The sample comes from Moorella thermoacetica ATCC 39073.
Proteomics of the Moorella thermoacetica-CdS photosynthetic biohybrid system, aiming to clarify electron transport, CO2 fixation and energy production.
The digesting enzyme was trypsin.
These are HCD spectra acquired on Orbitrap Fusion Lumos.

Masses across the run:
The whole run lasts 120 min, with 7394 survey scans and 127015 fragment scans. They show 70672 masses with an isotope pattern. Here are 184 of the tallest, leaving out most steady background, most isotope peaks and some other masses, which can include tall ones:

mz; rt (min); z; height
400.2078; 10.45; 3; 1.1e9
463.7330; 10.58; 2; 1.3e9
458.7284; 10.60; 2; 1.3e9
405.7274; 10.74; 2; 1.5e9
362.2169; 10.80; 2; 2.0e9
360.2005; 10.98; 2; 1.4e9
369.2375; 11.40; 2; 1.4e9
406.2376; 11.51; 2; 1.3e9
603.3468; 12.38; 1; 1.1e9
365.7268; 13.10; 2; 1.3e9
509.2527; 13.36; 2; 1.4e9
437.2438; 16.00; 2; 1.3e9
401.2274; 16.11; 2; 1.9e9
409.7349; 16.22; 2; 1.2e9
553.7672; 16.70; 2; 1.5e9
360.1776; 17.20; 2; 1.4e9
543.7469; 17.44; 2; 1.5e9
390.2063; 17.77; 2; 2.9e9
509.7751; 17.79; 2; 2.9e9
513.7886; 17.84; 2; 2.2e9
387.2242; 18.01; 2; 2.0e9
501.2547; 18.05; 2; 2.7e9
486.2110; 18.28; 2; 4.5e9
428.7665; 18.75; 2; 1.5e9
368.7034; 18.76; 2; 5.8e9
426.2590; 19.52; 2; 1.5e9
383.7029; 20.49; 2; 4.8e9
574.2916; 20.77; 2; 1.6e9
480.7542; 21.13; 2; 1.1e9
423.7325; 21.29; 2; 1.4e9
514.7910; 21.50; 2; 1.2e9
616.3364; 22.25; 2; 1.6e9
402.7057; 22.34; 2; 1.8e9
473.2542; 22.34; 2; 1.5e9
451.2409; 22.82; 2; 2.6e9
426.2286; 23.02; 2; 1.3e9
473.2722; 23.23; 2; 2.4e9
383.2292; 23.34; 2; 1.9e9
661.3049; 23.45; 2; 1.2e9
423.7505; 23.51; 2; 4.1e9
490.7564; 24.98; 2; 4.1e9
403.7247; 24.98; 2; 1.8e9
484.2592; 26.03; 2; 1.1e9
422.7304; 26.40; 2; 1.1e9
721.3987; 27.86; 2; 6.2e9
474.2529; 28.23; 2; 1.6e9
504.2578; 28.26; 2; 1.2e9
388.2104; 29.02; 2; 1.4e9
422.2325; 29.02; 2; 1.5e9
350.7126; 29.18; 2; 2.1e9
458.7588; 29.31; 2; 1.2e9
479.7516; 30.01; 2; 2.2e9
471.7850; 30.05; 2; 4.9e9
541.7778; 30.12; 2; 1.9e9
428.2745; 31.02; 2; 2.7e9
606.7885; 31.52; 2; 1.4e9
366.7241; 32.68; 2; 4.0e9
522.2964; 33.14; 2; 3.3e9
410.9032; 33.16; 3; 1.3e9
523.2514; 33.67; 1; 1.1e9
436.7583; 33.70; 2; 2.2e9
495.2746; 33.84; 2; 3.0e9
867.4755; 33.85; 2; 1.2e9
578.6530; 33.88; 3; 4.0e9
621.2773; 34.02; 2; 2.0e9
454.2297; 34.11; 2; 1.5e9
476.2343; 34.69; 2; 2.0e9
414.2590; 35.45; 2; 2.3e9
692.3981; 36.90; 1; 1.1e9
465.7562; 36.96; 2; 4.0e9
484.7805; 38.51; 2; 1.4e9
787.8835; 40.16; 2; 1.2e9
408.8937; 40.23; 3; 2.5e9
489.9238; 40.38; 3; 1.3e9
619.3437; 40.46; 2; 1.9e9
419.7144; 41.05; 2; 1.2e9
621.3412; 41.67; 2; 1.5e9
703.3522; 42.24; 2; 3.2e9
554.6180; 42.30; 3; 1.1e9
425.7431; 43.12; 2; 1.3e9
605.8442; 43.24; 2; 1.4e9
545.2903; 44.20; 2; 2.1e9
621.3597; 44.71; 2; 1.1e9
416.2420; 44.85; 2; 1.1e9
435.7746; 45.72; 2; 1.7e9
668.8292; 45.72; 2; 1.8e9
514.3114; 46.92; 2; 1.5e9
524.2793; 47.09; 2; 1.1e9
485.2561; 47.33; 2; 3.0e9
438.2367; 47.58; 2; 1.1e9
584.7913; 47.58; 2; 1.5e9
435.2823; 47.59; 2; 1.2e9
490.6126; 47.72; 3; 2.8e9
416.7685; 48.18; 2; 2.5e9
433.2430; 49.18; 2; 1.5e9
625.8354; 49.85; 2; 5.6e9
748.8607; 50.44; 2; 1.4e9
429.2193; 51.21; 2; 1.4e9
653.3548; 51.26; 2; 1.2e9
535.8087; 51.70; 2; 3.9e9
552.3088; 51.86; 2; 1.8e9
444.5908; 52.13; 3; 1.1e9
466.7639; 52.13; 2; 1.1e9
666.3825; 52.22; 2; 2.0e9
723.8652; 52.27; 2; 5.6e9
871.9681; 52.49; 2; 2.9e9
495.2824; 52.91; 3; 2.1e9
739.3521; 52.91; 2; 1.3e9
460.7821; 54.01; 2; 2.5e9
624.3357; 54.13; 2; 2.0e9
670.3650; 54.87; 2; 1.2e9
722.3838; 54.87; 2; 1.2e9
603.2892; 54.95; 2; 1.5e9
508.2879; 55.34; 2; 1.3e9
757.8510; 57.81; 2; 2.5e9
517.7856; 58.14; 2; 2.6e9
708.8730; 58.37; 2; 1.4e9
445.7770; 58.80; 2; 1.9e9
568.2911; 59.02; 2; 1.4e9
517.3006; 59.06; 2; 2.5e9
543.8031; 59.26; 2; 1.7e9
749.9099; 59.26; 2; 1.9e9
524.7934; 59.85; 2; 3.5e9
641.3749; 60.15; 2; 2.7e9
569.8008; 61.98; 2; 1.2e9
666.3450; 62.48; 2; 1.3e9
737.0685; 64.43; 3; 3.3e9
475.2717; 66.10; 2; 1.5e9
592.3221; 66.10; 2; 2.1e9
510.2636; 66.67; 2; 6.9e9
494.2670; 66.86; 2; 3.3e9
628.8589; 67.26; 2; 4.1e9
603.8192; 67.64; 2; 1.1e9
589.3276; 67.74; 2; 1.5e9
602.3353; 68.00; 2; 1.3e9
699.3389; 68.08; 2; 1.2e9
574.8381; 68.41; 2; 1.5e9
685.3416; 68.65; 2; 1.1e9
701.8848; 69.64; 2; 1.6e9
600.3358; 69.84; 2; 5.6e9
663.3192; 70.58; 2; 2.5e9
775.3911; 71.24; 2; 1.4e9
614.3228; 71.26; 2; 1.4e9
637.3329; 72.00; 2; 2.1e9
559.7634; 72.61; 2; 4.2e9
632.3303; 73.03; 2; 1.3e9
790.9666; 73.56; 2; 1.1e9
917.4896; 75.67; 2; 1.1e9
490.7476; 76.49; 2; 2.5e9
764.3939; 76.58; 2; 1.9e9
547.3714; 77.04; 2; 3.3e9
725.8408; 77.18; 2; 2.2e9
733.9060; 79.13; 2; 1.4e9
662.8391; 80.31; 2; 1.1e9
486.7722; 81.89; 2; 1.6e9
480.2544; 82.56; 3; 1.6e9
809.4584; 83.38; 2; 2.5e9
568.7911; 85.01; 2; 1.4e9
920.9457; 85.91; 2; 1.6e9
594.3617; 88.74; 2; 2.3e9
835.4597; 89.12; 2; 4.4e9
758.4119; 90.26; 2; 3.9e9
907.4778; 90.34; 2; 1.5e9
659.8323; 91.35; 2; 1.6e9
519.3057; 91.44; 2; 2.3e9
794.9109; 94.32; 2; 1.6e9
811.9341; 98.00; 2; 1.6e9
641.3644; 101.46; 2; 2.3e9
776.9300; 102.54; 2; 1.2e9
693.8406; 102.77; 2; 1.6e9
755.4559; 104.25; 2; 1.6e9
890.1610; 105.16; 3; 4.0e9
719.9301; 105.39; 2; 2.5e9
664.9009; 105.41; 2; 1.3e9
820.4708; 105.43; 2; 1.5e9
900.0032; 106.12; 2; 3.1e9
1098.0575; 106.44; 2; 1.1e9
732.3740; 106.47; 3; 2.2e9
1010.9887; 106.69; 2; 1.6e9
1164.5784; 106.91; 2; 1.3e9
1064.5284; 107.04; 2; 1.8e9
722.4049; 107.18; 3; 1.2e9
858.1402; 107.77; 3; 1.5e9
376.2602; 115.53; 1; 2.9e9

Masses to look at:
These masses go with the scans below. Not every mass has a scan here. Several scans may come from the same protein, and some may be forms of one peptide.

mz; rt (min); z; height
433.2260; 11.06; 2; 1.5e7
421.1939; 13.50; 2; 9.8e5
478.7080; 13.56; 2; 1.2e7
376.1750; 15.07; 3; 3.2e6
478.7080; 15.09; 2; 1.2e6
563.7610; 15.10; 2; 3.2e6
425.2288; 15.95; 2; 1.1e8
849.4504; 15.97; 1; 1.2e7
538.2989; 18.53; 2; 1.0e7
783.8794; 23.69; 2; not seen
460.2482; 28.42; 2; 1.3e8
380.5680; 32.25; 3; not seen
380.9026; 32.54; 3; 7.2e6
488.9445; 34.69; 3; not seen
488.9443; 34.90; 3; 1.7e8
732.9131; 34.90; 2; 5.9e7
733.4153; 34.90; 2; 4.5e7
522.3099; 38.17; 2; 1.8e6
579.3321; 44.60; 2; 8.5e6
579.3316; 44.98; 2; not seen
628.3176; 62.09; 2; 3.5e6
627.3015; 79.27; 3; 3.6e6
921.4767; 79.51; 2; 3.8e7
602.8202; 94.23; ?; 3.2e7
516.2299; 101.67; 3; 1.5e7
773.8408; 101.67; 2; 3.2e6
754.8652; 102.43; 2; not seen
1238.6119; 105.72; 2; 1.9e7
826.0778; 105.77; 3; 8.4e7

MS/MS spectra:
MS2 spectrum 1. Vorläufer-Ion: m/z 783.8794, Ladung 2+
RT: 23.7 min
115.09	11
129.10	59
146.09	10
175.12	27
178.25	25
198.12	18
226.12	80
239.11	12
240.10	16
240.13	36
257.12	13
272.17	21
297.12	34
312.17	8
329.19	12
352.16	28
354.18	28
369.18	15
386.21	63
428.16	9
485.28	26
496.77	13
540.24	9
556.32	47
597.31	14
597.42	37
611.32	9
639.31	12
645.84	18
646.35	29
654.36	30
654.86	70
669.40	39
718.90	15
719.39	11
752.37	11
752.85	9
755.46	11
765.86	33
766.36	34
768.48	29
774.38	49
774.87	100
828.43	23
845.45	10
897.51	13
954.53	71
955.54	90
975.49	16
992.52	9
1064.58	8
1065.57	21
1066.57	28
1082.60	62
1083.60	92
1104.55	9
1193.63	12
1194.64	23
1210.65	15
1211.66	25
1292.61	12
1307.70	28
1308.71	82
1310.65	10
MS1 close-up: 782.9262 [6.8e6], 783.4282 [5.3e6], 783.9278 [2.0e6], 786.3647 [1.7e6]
Match: QQGMEFGTTTGRPR at M+1 (0.90)
Fragment ions:
175.12 y1
272.17 y2
845.45 y8
992.52 y9
496.77 y9++
257.12 b2
386.21 y7-NH3++
828.43 y8-NH3
975.49 y9-NH3
1104.55 y10-NH3
1292.61 y12-NH3
239.11 b2-H2O
240.10 b2-NH3
297.12 b3-NH3
428.16 b4-NH3
774.38 precursor-H2O++
774.87 precursor-NH3++

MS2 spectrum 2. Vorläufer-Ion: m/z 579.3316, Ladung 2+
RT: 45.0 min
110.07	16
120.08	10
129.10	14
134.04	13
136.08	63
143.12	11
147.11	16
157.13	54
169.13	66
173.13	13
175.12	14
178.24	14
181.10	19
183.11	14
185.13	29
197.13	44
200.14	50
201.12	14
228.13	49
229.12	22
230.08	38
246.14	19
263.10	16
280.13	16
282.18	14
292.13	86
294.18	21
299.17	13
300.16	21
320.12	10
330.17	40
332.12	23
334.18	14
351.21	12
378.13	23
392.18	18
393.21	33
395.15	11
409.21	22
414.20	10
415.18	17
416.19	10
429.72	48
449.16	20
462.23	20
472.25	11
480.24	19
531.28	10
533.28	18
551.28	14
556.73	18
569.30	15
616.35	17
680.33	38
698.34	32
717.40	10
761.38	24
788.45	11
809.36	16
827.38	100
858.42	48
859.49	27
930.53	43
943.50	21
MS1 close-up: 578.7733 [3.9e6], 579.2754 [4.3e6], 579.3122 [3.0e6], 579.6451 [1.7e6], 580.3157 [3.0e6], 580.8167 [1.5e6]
Match: NLAATNELLAK (0.70); other (0.30)
Fragment ions:
147.11 y1
788.45 y7
859.49 y8
930.53 y9
228.13 b2
299.17 b3
129.10 y1-H2O
201.12 y2-NH3
200.14 a2

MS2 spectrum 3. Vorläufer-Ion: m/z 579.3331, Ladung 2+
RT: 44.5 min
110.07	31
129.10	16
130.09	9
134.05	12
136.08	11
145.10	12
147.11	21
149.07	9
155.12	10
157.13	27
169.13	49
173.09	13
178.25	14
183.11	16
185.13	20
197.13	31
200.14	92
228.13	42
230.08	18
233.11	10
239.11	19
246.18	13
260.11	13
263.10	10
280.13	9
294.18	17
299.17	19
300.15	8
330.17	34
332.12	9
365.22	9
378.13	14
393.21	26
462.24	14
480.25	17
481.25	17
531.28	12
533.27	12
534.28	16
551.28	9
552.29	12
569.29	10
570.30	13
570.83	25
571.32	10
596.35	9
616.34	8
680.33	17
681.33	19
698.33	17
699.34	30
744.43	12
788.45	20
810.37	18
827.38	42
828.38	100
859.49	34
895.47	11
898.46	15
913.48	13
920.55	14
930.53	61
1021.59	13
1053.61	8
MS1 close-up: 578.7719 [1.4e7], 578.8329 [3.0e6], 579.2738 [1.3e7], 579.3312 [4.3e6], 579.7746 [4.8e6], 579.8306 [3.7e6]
Match: NLAATNELLAK (0.65); other (0.35)
Fragment ions:
147.11 y1
788.45 y7
859.49 y8
930.53 y9
228.13 b2
299.17 b3
129.10 y1-H2O
130.09 y1-NH3
200.14 a2

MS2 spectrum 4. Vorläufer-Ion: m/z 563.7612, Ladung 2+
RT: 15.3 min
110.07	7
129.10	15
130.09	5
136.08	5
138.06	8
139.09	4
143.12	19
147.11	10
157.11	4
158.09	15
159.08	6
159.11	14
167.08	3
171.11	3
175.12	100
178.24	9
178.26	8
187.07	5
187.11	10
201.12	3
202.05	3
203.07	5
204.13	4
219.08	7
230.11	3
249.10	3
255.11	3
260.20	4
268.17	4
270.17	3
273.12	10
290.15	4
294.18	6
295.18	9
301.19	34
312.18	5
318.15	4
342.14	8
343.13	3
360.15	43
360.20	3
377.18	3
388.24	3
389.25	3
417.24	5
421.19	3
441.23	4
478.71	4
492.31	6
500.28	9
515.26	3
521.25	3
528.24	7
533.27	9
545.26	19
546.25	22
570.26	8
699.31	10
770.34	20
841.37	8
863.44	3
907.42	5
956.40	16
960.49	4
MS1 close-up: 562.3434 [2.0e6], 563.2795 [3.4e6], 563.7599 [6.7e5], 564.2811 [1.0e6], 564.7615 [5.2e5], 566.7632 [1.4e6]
Match: GLDAAEEEHR (0.99)
Fragment ions:
175.12 y1
312.18 y2
441.23 y3
570.26 y4
699.31 y5
770.34 y6
841.37 y7
421.19 y7++
956.40 y8
478.71 y8++
171.11 b2
157.11 y1-H2O
158.09 y1-NH3
143.12 a2
110.07 imm(H)

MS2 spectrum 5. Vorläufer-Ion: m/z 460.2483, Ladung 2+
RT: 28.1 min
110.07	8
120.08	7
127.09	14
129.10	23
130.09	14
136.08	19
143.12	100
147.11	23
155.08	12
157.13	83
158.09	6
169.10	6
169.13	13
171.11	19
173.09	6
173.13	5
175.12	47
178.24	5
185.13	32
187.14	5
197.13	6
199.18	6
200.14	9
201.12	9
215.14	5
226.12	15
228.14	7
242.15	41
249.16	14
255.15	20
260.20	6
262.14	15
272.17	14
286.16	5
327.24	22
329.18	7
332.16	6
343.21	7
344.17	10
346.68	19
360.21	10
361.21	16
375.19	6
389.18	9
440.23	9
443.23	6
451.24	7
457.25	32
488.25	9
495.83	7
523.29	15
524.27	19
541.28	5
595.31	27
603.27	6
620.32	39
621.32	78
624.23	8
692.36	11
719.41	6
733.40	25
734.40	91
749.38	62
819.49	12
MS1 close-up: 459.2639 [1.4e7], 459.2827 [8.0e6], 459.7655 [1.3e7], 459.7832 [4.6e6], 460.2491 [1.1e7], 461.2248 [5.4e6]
Match: GIGPAYVDK (0.99)
Fragment ions:
147.11 y1
262.14 y2
361.21 y3
524.27 y4
595.31 y5
692.36 y6
346.68 y6++
749.38 y7
375.19 y7++
171.11 b2
228.14 b3
129.10 y1-H2O
130.09 y1-NH3
541.28 b6-H2O
143.12 a2
200.14 a3
451.24 precursor-H2O++
226.12 int. GPA
332.16 int. PAY
389.18 int. GPAY
136.08 imm(Y)
Probable co-eluting peptide: AIIYNAPR, charge 2, m/z 459.26; its peaks: y1 175.12, b2 185.13, y2 272.17, y3 343.21, y4 457.25, y5 620.32, y6 733.40

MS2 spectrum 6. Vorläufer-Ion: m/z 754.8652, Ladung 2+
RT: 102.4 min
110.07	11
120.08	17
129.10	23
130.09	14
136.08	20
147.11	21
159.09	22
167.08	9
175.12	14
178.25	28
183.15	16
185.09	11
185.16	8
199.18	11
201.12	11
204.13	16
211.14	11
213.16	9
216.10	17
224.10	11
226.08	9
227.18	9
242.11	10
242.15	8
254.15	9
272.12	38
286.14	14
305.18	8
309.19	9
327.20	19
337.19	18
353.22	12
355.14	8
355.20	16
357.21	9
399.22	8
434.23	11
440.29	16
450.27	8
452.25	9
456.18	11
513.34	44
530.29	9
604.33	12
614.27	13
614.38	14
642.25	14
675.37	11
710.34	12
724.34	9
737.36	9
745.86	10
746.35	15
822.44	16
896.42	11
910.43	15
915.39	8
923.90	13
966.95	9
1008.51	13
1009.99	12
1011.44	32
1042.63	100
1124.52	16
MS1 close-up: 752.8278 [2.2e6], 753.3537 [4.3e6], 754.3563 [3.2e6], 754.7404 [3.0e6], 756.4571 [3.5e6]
Match: VGDLLDWEEFSAK (0.99)
Fragment ions:
147.11 y1
305.18 y3
452.25 y4
710.34 y6
896.42 y7
1011.44 y8
1124.52 y9
272.12 b3
130.09 y1-NH3
201.12 y2-NH3
910.43 b8-H2O
129.10 a2
745.86 precursor-H2O++
746.35 precursor-NH3++
286.14 int. GDL
399.22 int. GDLL
120.08 imm(F)
159.09 imm(W)
Probable co-eluting peptide: IGPSLPAFLTPGVLK, charge 2, m/z 755.46; its peaks: b4 355.20, y5 513.34, y6 614.38, y10 1042.63

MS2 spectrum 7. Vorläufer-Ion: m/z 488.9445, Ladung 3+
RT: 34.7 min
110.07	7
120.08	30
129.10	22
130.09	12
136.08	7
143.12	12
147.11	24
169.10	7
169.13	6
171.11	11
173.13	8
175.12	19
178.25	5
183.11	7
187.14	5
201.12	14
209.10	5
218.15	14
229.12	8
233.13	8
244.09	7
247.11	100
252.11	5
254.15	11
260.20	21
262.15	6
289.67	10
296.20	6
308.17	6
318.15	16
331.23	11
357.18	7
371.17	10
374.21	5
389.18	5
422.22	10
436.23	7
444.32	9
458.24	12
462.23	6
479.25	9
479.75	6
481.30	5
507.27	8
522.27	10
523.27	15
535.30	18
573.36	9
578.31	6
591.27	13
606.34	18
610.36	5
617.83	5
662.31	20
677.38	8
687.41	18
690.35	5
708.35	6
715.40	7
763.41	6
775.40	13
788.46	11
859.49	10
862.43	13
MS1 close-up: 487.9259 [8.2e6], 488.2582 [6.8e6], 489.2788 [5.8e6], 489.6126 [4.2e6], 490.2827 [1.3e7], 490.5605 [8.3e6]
Match: VAHNLAATNELLAK (0.99)
Fragment ions:
147.11 y1
218.15 y2
331.23 y3
444.32 y4
573.36 y5
687.41 y6
788.46 y7
859.49 y8
171.11 b2
308.17 b3
422.22 b4
535.30 b5
606.34 b6
677.38 b7
129.10 y1-H2O
130.09 y1-NH3
201.12 y2-NH3
143.12 a2
357.18 int. NEL
436.23 int. AHNL
110.07 imm(H)
Probable co-eluting peptide: LSLAEAESR, charge 2, m/z 488.26; its peaks: y1 175.12, y2 262.15, y4 462.23, y5 591.27, y6 662.31, y7 775.40, y8 862.43

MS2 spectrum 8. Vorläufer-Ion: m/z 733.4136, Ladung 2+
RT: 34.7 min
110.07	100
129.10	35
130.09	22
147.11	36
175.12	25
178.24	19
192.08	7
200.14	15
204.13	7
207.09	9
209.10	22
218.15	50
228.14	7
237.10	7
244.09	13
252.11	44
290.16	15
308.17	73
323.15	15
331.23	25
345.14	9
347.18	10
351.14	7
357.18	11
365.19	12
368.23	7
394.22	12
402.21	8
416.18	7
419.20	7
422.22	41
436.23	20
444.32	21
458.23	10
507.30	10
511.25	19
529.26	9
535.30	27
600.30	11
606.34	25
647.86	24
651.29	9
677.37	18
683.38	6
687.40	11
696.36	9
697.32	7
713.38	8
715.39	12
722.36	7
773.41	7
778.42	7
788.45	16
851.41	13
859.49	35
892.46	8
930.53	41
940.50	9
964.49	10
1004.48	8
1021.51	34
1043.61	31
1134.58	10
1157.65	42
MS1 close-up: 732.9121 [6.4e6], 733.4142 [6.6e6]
Match: VAHNLAATNELLAK at M+1 (0.99)
Fragment ions:
147.11 y1
218.15 y2
331.23 y3
444.32 y4
687.40 y6
788.45 y7
859.49 y8
930.53 y9
1043.61 y10
1157.65 y11
647.86 y12++
683.38 y13++
308.17 b3
422.22 b4
535.30 b5
606.34 b6
677.37 b7
778.42 b8
892.46 b9
1021.51 b10
511.25 b10++
1134.58 b11
129.10 y1-H2O
130.09 y1-NH3
200.14 y2-H2O
290.16 b3-H2O
1004.48 b10-NH3
394.22 a4
507.30 a5
209.10 int. AH
228.14 int. NL
244.09 int. NE
252.11 int. HN
323.15 int. AHN
345.14 int. TNE
357.18 int. NEL
365.19 int. HNL
416.18 int. ATNE
436.23 int. AHNL
458.23 int. TNEL
110.07 imm(H)

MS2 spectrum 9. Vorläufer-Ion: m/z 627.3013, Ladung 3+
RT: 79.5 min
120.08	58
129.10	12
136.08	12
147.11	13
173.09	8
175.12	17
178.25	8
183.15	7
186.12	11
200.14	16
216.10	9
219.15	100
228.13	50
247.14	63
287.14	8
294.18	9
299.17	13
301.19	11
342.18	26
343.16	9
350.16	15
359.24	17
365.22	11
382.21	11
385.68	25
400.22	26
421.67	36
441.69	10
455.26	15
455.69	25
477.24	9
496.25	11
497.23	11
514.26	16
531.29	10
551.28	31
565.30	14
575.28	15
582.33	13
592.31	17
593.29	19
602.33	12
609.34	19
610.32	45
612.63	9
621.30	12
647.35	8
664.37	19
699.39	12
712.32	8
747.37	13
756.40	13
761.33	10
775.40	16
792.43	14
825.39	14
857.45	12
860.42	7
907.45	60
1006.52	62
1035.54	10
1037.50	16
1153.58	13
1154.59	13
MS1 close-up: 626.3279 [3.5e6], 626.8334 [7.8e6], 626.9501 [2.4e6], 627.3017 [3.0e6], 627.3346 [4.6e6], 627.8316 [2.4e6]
Match: VGSGPFPTEITGPAGDALR + a calcium ion in place of two protons (+37.947 Da) (site open) (0.40); other (0.60)
Fragment ions:
175.12 y1
359.24 y3
531.29 y5
602.33 y6
699.39 y7
756.40 y8
857.45 y9
575.28 y17+++
514.26 y5-NH3
129.10 a2
621.30 precursor-H2O+++
120.08 imm(F)

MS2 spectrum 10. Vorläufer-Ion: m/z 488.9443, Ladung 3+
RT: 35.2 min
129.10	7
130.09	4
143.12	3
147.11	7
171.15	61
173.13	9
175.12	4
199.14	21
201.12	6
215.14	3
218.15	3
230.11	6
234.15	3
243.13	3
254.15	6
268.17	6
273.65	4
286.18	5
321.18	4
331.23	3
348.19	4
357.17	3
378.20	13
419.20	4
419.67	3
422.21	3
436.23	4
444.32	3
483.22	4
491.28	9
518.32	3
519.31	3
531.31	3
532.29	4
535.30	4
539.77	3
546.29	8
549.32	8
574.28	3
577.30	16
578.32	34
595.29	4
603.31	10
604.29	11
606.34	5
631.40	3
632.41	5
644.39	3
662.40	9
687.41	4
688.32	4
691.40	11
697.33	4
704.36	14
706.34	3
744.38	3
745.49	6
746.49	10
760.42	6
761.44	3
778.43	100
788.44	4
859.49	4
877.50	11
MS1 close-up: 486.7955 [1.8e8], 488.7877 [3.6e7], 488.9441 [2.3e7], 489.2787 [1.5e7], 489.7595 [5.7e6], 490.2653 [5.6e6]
The same precursor as scan 7 and at about the same time. The peaks in common include that scan's b5, b6, y1, y2, y3, y4, y6 and y8.
Match: VAHNLAATNELLAK (0.99)
Fragment ions:
147.11 y1
218.15 y2
331.23 y3
444.32 y4
687.41 y6
859.49 y8
422.21 b4
535.30 b5
606.34 b6
129.10 y1-H2O
130.09 y1-NH3
201.12 y2-NH3
143.12 a2
436.23 int. AHNL
Probable co-eluting peptide: VVSISLGSSK, charge 2, m/z 488.79; its peaks: b2 199.14, y2 234.15, b3 286.18, y3 321.18, y4 378.20, y5 491.28, y6 578.32, y7 691.40, y8 778.43, y9 877.50

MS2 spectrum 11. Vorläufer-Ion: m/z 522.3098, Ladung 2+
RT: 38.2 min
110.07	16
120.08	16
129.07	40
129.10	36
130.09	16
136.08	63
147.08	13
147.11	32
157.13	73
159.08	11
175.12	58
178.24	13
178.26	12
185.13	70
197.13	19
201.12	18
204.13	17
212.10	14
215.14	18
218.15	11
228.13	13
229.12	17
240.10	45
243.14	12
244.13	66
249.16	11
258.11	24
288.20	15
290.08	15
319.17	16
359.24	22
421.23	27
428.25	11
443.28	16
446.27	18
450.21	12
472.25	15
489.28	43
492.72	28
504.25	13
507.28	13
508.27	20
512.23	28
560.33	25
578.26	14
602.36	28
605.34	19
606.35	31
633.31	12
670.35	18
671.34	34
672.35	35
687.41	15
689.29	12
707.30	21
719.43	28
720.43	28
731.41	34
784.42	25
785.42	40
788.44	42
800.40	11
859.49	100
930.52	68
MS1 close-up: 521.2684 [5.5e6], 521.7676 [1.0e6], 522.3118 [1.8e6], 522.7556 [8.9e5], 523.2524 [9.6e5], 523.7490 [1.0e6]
Compared with scan 10, the neutral mass is about 421.21 Da lighter. Shared peaks include scan 10's y1, y2, y6 and y8. Shifted by that mass: that scan's b6 to 185.13 (b2 here).
Match: LAATNELLAK (0.99)
Fragment ions:
147.11 y1
218.15 y2
687.41 y6
859.49 y8
930.52 y9
185.13 b2
129.10 y1-H2O
130.09 y1-NH3
201.12 y2-NH3
157.13 a2
244.13 int. AAT

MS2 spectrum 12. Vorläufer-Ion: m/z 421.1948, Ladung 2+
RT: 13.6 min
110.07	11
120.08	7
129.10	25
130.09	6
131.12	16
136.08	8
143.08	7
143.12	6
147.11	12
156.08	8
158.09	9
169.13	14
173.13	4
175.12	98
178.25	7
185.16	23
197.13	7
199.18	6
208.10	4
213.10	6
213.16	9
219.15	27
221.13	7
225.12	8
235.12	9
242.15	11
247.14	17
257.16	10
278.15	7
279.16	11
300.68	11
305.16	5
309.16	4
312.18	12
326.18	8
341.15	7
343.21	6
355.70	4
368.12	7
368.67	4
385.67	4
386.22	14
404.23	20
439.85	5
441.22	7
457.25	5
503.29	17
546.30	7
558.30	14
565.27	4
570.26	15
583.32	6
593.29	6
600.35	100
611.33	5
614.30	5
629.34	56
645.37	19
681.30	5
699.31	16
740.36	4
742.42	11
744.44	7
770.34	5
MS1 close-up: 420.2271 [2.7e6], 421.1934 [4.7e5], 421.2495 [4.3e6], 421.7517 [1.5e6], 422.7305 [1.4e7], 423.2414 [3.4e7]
Relative to scan 4, this peptide measures about 285.13 Da lighter. Shared peaks include scan 4's y1, y2, y3, y4, y5 and y6.
Match: AAEEEHR (0.99)
Fragment ions:
175.12 y1
312.18 y2
441.22 y3
570.26 y4
699.31 y5
770.34 y6
385.67 y6++
143.08 b2
158.09 y1-NH3
681.30 y5-H2O
341.15 y5-H2O++
110.07 imm(H)

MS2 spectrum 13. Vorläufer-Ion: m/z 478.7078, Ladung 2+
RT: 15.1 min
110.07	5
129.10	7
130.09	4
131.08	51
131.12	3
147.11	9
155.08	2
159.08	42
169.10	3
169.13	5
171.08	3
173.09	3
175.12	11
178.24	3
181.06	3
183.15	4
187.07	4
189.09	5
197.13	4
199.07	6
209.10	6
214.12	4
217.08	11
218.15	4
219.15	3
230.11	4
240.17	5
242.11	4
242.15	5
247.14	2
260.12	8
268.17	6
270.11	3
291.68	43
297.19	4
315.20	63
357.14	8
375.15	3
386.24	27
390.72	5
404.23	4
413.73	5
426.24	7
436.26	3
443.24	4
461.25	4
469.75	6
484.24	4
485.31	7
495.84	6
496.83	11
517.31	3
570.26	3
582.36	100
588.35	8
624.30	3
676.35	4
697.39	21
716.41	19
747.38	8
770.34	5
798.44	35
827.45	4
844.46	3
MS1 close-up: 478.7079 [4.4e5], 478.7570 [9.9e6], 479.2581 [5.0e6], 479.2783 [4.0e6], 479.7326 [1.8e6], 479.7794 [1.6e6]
Match: not identified

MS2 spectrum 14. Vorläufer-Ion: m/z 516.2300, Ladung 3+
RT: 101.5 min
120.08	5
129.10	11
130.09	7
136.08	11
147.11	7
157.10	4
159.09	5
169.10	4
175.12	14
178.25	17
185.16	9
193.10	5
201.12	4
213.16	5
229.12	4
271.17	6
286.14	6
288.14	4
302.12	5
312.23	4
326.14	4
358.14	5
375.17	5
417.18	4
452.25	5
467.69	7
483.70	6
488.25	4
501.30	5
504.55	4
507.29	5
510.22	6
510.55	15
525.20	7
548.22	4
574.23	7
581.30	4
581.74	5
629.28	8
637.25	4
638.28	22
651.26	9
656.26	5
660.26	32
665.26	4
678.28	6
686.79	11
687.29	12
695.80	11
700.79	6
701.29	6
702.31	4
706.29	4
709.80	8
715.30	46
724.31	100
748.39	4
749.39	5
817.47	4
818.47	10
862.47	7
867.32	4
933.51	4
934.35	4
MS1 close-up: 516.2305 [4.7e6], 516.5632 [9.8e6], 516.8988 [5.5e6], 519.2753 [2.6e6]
Match: VGDLLDWEEFSAK plus a calcium ion in place of two protons (+37.947 Da), site not determined (0.90)
Fragment ions:
147.11 y1
452.25 y4
581.30 y5
467.69 y7++
525.20 y8++
581.74 y9++
638.28 y10++
695.80 y11++
724.31 y12++
157.10 b2
130.09 y1-NH3
201.12 y2-NH3
629.28 y10-H2O++
686.79 y11-H2O++
687.29 y11-NH3++
715.30 y12-H2O++
129.10 a2
510.22 precursor-H2O+++
510.55 precursor-NH3+++
229.12 int. DL
286.14 int. GDL
302.12 int. DW
120.08 imm(F)
159.09 imm(W)

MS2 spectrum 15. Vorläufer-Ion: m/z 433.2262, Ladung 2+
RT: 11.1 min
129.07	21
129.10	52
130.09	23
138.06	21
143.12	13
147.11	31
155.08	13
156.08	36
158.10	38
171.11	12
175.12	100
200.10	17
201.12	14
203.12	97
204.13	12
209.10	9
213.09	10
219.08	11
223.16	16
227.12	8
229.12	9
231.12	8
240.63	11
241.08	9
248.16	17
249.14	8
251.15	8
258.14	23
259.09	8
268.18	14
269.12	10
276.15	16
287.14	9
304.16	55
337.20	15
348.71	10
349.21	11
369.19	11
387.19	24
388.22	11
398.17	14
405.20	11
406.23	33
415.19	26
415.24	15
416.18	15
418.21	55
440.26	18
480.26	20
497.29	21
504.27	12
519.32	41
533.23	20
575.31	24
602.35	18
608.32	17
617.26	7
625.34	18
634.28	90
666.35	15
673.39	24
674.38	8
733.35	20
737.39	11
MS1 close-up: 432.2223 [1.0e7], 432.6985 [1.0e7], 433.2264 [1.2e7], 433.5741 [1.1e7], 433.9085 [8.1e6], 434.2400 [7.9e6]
Match: GAAM(+15.99)IGTTK (0.99)
Fragment ions:
147.11 y1
248.16 y2
349.21 y3
406.23 y4
519.32 y5
666.35 y6
737.39 y7
129.07 b2
200.10 b3
129.10 y1-H2O
130.09 y1-NH3
602.35 y6-CH4SO
673.39 y7-CH4SO
Probable co-eluting peptide: KRPDQVAVEEK, charge 3, m/z 433.57; its peaks: y2 276.15, y3 405.20, b4 497.29, y4 504.27, y5 575.31, b5 625.34

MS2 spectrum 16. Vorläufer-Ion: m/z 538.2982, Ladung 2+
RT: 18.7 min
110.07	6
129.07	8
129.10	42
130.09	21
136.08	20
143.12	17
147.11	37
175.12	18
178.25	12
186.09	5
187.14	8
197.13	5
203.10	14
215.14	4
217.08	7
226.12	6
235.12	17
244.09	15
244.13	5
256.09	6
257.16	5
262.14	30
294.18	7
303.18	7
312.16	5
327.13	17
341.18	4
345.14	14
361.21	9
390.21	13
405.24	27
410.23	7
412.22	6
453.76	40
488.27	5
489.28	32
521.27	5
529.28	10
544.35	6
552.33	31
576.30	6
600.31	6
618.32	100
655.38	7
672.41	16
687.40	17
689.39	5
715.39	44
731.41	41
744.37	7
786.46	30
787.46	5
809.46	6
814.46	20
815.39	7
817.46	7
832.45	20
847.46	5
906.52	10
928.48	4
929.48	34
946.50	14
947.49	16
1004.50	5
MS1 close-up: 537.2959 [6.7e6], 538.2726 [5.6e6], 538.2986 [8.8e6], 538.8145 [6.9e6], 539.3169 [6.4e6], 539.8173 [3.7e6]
Compared with scan 5, this peptide measures about 156.10 Da heavier. Shared peaks include scan 5's y1, y2 and y3.
Match: RGIGPAYVDK (0.90)
Fragment ions:
147.11 y1
262.14 y2
361.21 y3
552.33 b6
715.39 b7
814.46 b8
929.48 b9
129.10 y1-H2O
130.09 y1-NH3
244.13 y2-H2O
687.40 a7
786.46 a8
226.12 int. GPA
136.08 imm(Y)
Probable co-eluting peptide: AGDTIEVQSR, charge 2, m/z 538.27; its peaks: b2 129.07, y1 175.12, b3 244.09, b4 345.14, y3 390.21, y4 489.28, y5 618.32, y6 731.41, y7 832.45, y9 1004.50

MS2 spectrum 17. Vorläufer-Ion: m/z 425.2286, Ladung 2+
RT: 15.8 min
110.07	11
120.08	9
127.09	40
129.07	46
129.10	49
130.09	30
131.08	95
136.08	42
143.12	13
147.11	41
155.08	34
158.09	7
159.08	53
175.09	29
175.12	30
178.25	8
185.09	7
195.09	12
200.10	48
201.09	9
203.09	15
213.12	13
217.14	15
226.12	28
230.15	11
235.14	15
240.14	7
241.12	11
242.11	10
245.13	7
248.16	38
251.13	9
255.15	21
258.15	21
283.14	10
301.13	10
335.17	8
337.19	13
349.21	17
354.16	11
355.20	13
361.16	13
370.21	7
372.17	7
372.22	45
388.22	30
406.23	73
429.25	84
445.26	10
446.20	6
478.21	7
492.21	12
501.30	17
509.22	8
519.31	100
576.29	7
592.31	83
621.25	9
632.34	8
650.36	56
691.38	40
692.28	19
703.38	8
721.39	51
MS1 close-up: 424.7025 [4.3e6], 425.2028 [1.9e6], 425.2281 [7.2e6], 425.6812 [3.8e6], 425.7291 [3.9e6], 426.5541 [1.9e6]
Compared with scan 15, this peptide measures about 16.00 Da lighter. Shared peaks include scan 15's b2, b3, y1, y2, y3, y4 and y5. Shifted by that mass: that scan's y6 to 650.36, y7 to 721.39.
Match: GAAMIGTTK (0.99)
Fragment ions:
147.11 y1
248.16 y2
349.21 y3
406.23 y4
519.31 y5
650.36 y6
721.39 y7
129.07 b2
200.10 b3
129.10 y1-H2O
130.09 y1-NH3
230.15 y2-H2O
388.22 y4-H2O
501.30 y5-H2O
632.34 y6-H2O
703.38 y7-H2O

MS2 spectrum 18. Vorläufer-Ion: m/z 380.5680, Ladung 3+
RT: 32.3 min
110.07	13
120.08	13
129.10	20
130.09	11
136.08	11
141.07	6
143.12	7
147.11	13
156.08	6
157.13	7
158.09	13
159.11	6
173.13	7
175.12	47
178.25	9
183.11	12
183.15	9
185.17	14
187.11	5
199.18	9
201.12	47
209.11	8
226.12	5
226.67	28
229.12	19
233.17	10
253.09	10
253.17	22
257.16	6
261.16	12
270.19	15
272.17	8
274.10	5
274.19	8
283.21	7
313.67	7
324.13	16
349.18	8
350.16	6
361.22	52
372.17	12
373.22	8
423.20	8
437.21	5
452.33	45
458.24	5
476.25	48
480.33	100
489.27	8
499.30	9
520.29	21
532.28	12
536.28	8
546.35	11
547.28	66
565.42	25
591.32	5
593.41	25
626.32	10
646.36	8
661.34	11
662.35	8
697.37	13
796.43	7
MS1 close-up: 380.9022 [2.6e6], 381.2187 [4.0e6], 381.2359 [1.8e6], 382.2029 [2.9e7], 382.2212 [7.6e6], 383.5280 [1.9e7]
Match: LRPLIADSVR (0.99)
Fragment ions:
175.12 y1
274.19 y2
361.22 y3
476.25 y4
547.28 y5
270.19 b2
480.33 b4
593.41 b5
158.09 y1-NH3
257.16 y2-NH3
458.24 y4-H2O
253.17 b2-NH3
452.33 a4
565.42 a5
159.11 int. SV-CO
187.11 int. SV
274.10 int. ADS
Probable co-eluting peptide: LDLVAHDINK, charge 3, m/z 379.88; its peaks: y1 147.11, b2 229.12, y2 261.16, y4 489.27, y5 626.32, y6 697.37, y7 796.43

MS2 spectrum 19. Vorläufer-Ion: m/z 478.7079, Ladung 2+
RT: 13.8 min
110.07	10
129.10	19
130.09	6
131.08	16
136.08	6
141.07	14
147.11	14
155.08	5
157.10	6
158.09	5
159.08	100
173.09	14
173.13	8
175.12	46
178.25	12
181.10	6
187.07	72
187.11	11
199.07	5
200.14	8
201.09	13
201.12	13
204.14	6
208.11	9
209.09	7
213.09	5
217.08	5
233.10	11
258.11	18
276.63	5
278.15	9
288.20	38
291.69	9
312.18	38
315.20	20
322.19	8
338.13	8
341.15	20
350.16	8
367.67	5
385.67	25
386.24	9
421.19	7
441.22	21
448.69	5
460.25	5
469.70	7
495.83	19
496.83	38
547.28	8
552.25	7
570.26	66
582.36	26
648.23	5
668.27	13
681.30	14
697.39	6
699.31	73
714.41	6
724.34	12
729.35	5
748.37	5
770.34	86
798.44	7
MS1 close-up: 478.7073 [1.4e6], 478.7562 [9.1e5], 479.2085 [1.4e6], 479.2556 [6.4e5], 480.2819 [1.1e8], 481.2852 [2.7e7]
Compared with scan 12, the neutral mass is about 115.03 Da heavier. Recurring here: that scan's y1, y2, y3, y4, y5, y6 and y6++. Moved by the same mass: scan 12's b2 to 258.11 (b3 here).
Match: DAAEEEHR (0.99)
Fragment ions:
175.12 y1
312.18 y2
441.22 y3
570.26 y4
699.31 y5
350.16 y5++
770.34 y6
385.67 y6++
421.19 y7++
187.07 b2
258.11 b3
158.09 y1-NH3
552.25 y4-H2O
276.63 y4-H2O++
681.30 y5-H2O
341.15 y5-H2O++
159.08 a2
469.70 precursor-H2O++
173.09 int. AE-CO
201.09 int. AE
110.07 imm(H)

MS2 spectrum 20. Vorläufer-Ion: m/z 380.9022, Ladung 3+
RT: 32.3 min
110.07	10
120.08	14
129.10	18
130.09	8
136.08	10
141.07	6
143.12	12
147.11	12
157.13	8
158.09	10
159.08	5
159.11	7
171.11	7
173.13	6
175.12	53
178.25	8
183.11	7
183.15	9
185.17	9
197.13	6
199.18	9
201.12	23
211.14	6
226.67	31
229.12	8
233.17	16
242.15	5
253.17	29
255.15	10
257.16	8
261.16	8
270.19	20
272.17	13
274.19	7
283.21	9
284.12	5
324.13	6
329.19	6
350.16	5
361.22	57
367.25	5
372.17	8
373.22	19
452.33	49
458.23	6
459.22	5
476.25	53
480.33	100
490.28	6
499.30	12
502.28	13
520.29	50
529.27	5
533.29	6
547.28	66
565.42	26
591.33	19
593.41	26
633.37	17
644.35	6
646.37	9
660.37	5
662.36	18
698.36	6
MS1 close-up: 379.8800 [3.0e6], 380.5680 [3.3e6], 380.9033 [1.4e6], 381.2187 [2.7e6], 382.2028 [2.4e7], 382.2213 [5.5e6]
Match: LRPLIADSVR at M+1 (0.99)
Fragment ions:
175.12 y1
274.19 y2
361.22 y3
476.25 y4
547.28 y5
660.37 y6
270.19 b2
367.25 b3
480.33 b4
593.41 b5
158.09 y1-NH3
257.16 y2-NH3
458.23 y4-H2O
459.22 y4-NH3
529.27 y5-H2O
253.17 b2-NH3
452.33 a4
565.42 a5
183.15 int. PL-CO
211.14 int. PL

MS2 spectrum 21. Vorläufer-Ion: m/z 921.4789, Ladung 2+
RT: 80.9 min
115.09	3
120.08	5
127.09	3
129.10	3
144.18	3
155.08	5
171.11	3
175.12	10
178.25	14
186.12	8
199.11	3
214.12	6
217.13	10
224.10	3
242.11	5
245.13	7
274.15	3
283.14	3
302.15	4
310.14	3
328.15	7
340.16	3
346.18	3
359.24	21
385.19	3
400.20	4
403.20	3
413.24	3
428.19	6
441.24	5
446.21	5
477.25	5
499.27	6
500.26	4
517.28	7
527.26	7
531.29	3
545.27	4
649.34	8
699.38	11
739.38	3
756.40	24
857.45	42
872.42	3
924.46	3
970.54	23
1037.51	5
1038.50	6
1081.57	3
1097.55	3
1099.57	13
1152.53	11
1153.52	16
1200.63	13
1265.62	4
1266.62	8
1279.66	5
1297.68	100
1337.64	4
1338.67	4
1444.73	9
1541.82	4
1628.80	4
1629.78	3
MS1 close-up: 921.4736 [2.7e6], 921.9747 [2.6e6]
Match: VGSGPFPTEITGPAGDALR (0.99)
Fragment ions:
175.12 y1
359.24 y3
531.29 y5
699.38 y7
756.40 y8
857.45 y9
970.54 y10
1099.57 y11
1200.63 y12
1297.68 y13
649.34 y13++
1444.73 y14
545.27 b6
872.42 b9
739.38 y8-NH3
1081.57 y11-H2O
1279.66 y13-H2O
283.14 b4-H2O
527.26 b6-H2O
129.10 a2
517.28 a6
127.09 int. GP-CO
155.08 int. GP
171.11 int. PT-CO
199.11 int. PT
217.13 int. PF-CO
224.10 int. SGP-H2O
242.11 int. SGP
245.13 int. PF
302.15 int. GPF
310.14 int. PTE-H2O
328.15 int. PTE
346.18 int. FPT
441.24 int. PTEI
120.08 imm(F)

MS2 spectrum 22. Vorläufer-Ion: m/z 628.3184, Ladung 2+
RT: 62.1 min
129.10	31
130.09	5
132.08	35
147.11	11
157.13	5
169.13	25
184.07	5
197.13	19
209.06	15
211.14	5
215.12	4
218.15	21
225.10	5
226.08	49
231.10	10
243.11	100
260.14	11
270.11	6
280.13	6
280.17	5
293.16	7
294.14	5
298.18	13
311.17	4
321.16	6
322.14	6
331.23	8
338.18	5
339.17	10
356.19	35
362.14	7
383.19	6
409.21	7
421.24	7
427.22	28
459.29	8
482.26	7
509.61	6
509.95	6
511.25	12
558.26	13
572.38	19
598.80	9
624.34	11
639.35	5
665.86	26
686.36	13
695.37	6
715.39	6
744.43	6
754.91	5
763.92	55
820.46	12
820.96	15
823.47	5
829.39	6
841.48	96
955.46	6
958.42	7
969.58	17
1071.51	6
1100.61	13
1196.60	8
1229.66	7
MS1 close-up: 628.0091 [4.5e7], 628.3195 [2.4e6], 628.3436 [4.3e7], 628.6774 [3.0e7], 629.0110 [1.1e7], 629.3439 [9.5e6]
Match: AILEEYAGYAR (0.55); other (0.45)
Fragment ions:
829.39 y7
958.42 y8
1071.51 y9
157.13 a2

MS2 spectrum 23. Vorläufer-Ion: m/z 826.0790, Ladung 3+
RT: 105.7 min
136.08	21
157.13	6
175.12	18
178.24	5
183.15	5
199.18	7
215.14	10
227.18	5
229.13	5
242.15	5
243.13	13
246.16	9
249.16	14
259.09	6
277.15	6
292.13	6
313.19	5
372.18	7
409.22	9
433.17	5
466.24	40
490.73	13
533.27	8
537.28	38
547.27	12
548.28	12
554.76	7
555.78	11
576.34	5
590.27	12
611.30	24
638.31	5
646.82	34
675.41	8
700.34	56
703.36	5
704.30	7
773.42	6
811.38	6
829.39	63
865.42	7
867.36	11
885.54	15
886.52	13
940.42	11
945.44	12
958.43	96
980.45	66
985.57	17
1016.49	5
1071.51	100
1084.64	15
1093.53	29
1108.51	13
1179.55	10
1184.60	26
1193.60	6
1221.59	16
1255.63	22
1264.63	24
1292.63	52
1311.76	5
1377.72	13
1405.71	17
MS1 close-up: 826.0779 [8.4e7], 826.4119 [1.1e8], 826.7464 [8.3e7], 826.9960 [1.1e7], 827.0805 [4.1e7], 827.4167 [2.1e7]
Match: IYDRPGYDLQAILEEYAGYAR (0.99)
Fragment ions:
175.12 y1
246.16 y2
409.22 y3
466.24 y4
537.28 y5
700.34 y6
829.39 y7
958.43 y8
1071.51 y9
1184.60 y10
1255.63 y11
277.15 b2
548.28 b4
865.42 b7
980.45 b8
490.73 b8++
1093.53 b9
547.27 b9++
1221.59 b10
611.30 b10++
1292.63 b11
646.82 b11++
1405.71 b12
703.36 b12++
229.13 y2-NH3
811.38 y7-H2O
940.42 y8-H2O
249.16 a2
1193.60 a10
1264.63 a11
1377.72 a12
199.18 int. IL-CO
215.14 int. LE-CO
227.18 int. IL
242.15 int. LQ
243.13 int. LE
259.09 int. EE
292.13 int. YAG
313.19 int. LQA
372.18 int. LEE
433.17 int. PGYD
136.08 imm(Y)
Probable co-eluting peptide: LVQNLVVLDALDLAR, charge 2, m/z 826.49; its peaks: y7 773.42, y9 985.57, y10 1084.64, y12 1311.76

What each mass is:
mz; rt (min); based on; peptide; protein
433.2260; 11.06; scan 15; GAAM(+15.99)IGTTK; purA
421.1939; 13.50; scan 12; AAEEEHR; purA
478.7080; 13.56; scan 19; DAAEEEHR; purA
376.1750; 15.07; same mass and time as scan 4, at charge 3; GLDAAEEEHR; purA
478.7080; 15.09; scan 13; unknown; -
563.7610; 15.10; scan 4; GLDAAEEEHR; purA
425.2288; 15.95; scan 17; GAAMIGTTK; purA
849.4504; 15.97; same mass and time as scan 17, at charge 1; GAAMIGTTK; purA
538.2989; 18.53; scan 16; RGIGPAYVDK; purA
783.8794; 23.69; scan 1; QQGMEFGTTTGRPR at M+1; purA
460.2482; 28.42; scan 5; GIGPAYVDK; purA
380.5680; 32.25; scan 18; LRPLIADSVR; purA
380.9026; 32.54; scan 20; LRPLIADSVR at M+1; purA
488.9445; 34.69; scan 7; VAHNLAATNELLAK; purA
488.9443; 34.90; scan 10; VAHNLAATNELLAK; purA
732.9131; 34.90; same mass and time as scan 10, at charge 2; VAHNLAATNELLAK; purA
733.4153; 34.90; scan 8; VAHNLAATNELLAK at M+1; purA
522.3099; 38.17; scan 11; LAATNELLAK; purA
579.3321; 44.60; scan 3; NLAATNELLAK (uncertain); purA, if the peptide is right
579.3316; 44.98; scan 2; NLAATNELLAK (uncertain); purA, if the peptide is right
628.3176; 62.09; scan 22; AILEEYAGYAR (uncertain); purA, if the peptide is right
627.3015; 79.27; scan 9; VGSGPFPTEITGPAGDALR with a calcium ion in place of two protons (+37.947 Da); the site is not settled (only a guess); purA, if the peptide is right
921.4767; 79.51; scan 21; VGSGPFPTEITGPAGDALR; purA
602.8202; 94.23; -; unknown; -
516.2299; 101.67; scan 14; VGDLLDWEEFSAK + a calcium ion in place of two protons (+37.947 Da) (site open); purA
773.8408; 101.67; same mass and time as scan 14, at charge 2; VGDLLDWEEFSAK with a calcium ion in place of two protons (+37.947 Da); the site is not settled; purA
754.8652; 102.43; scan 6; VGDLLDWEEFSAK; purA
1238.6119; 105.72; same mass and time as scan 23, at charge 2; IYDRPGYDLQAILEEYAGYAR; purA
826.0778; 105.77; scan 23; IYDRPGYDLQAILEEYAGYAR; purA

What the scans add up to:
- Scans 1, 4, 5, 6, 7, 8, 10, 11, 12, 14, 15, 16, 17, 18, 19, 20, 21 and 23: 13 peptides of Adenylosuccinate synthetase (purA, Q2RG43). These scans cover residues 111-139, 147-194, 196-205 and 272-304 of its 427 residues. Scans 2, 3, 9 and 22 may belong here too.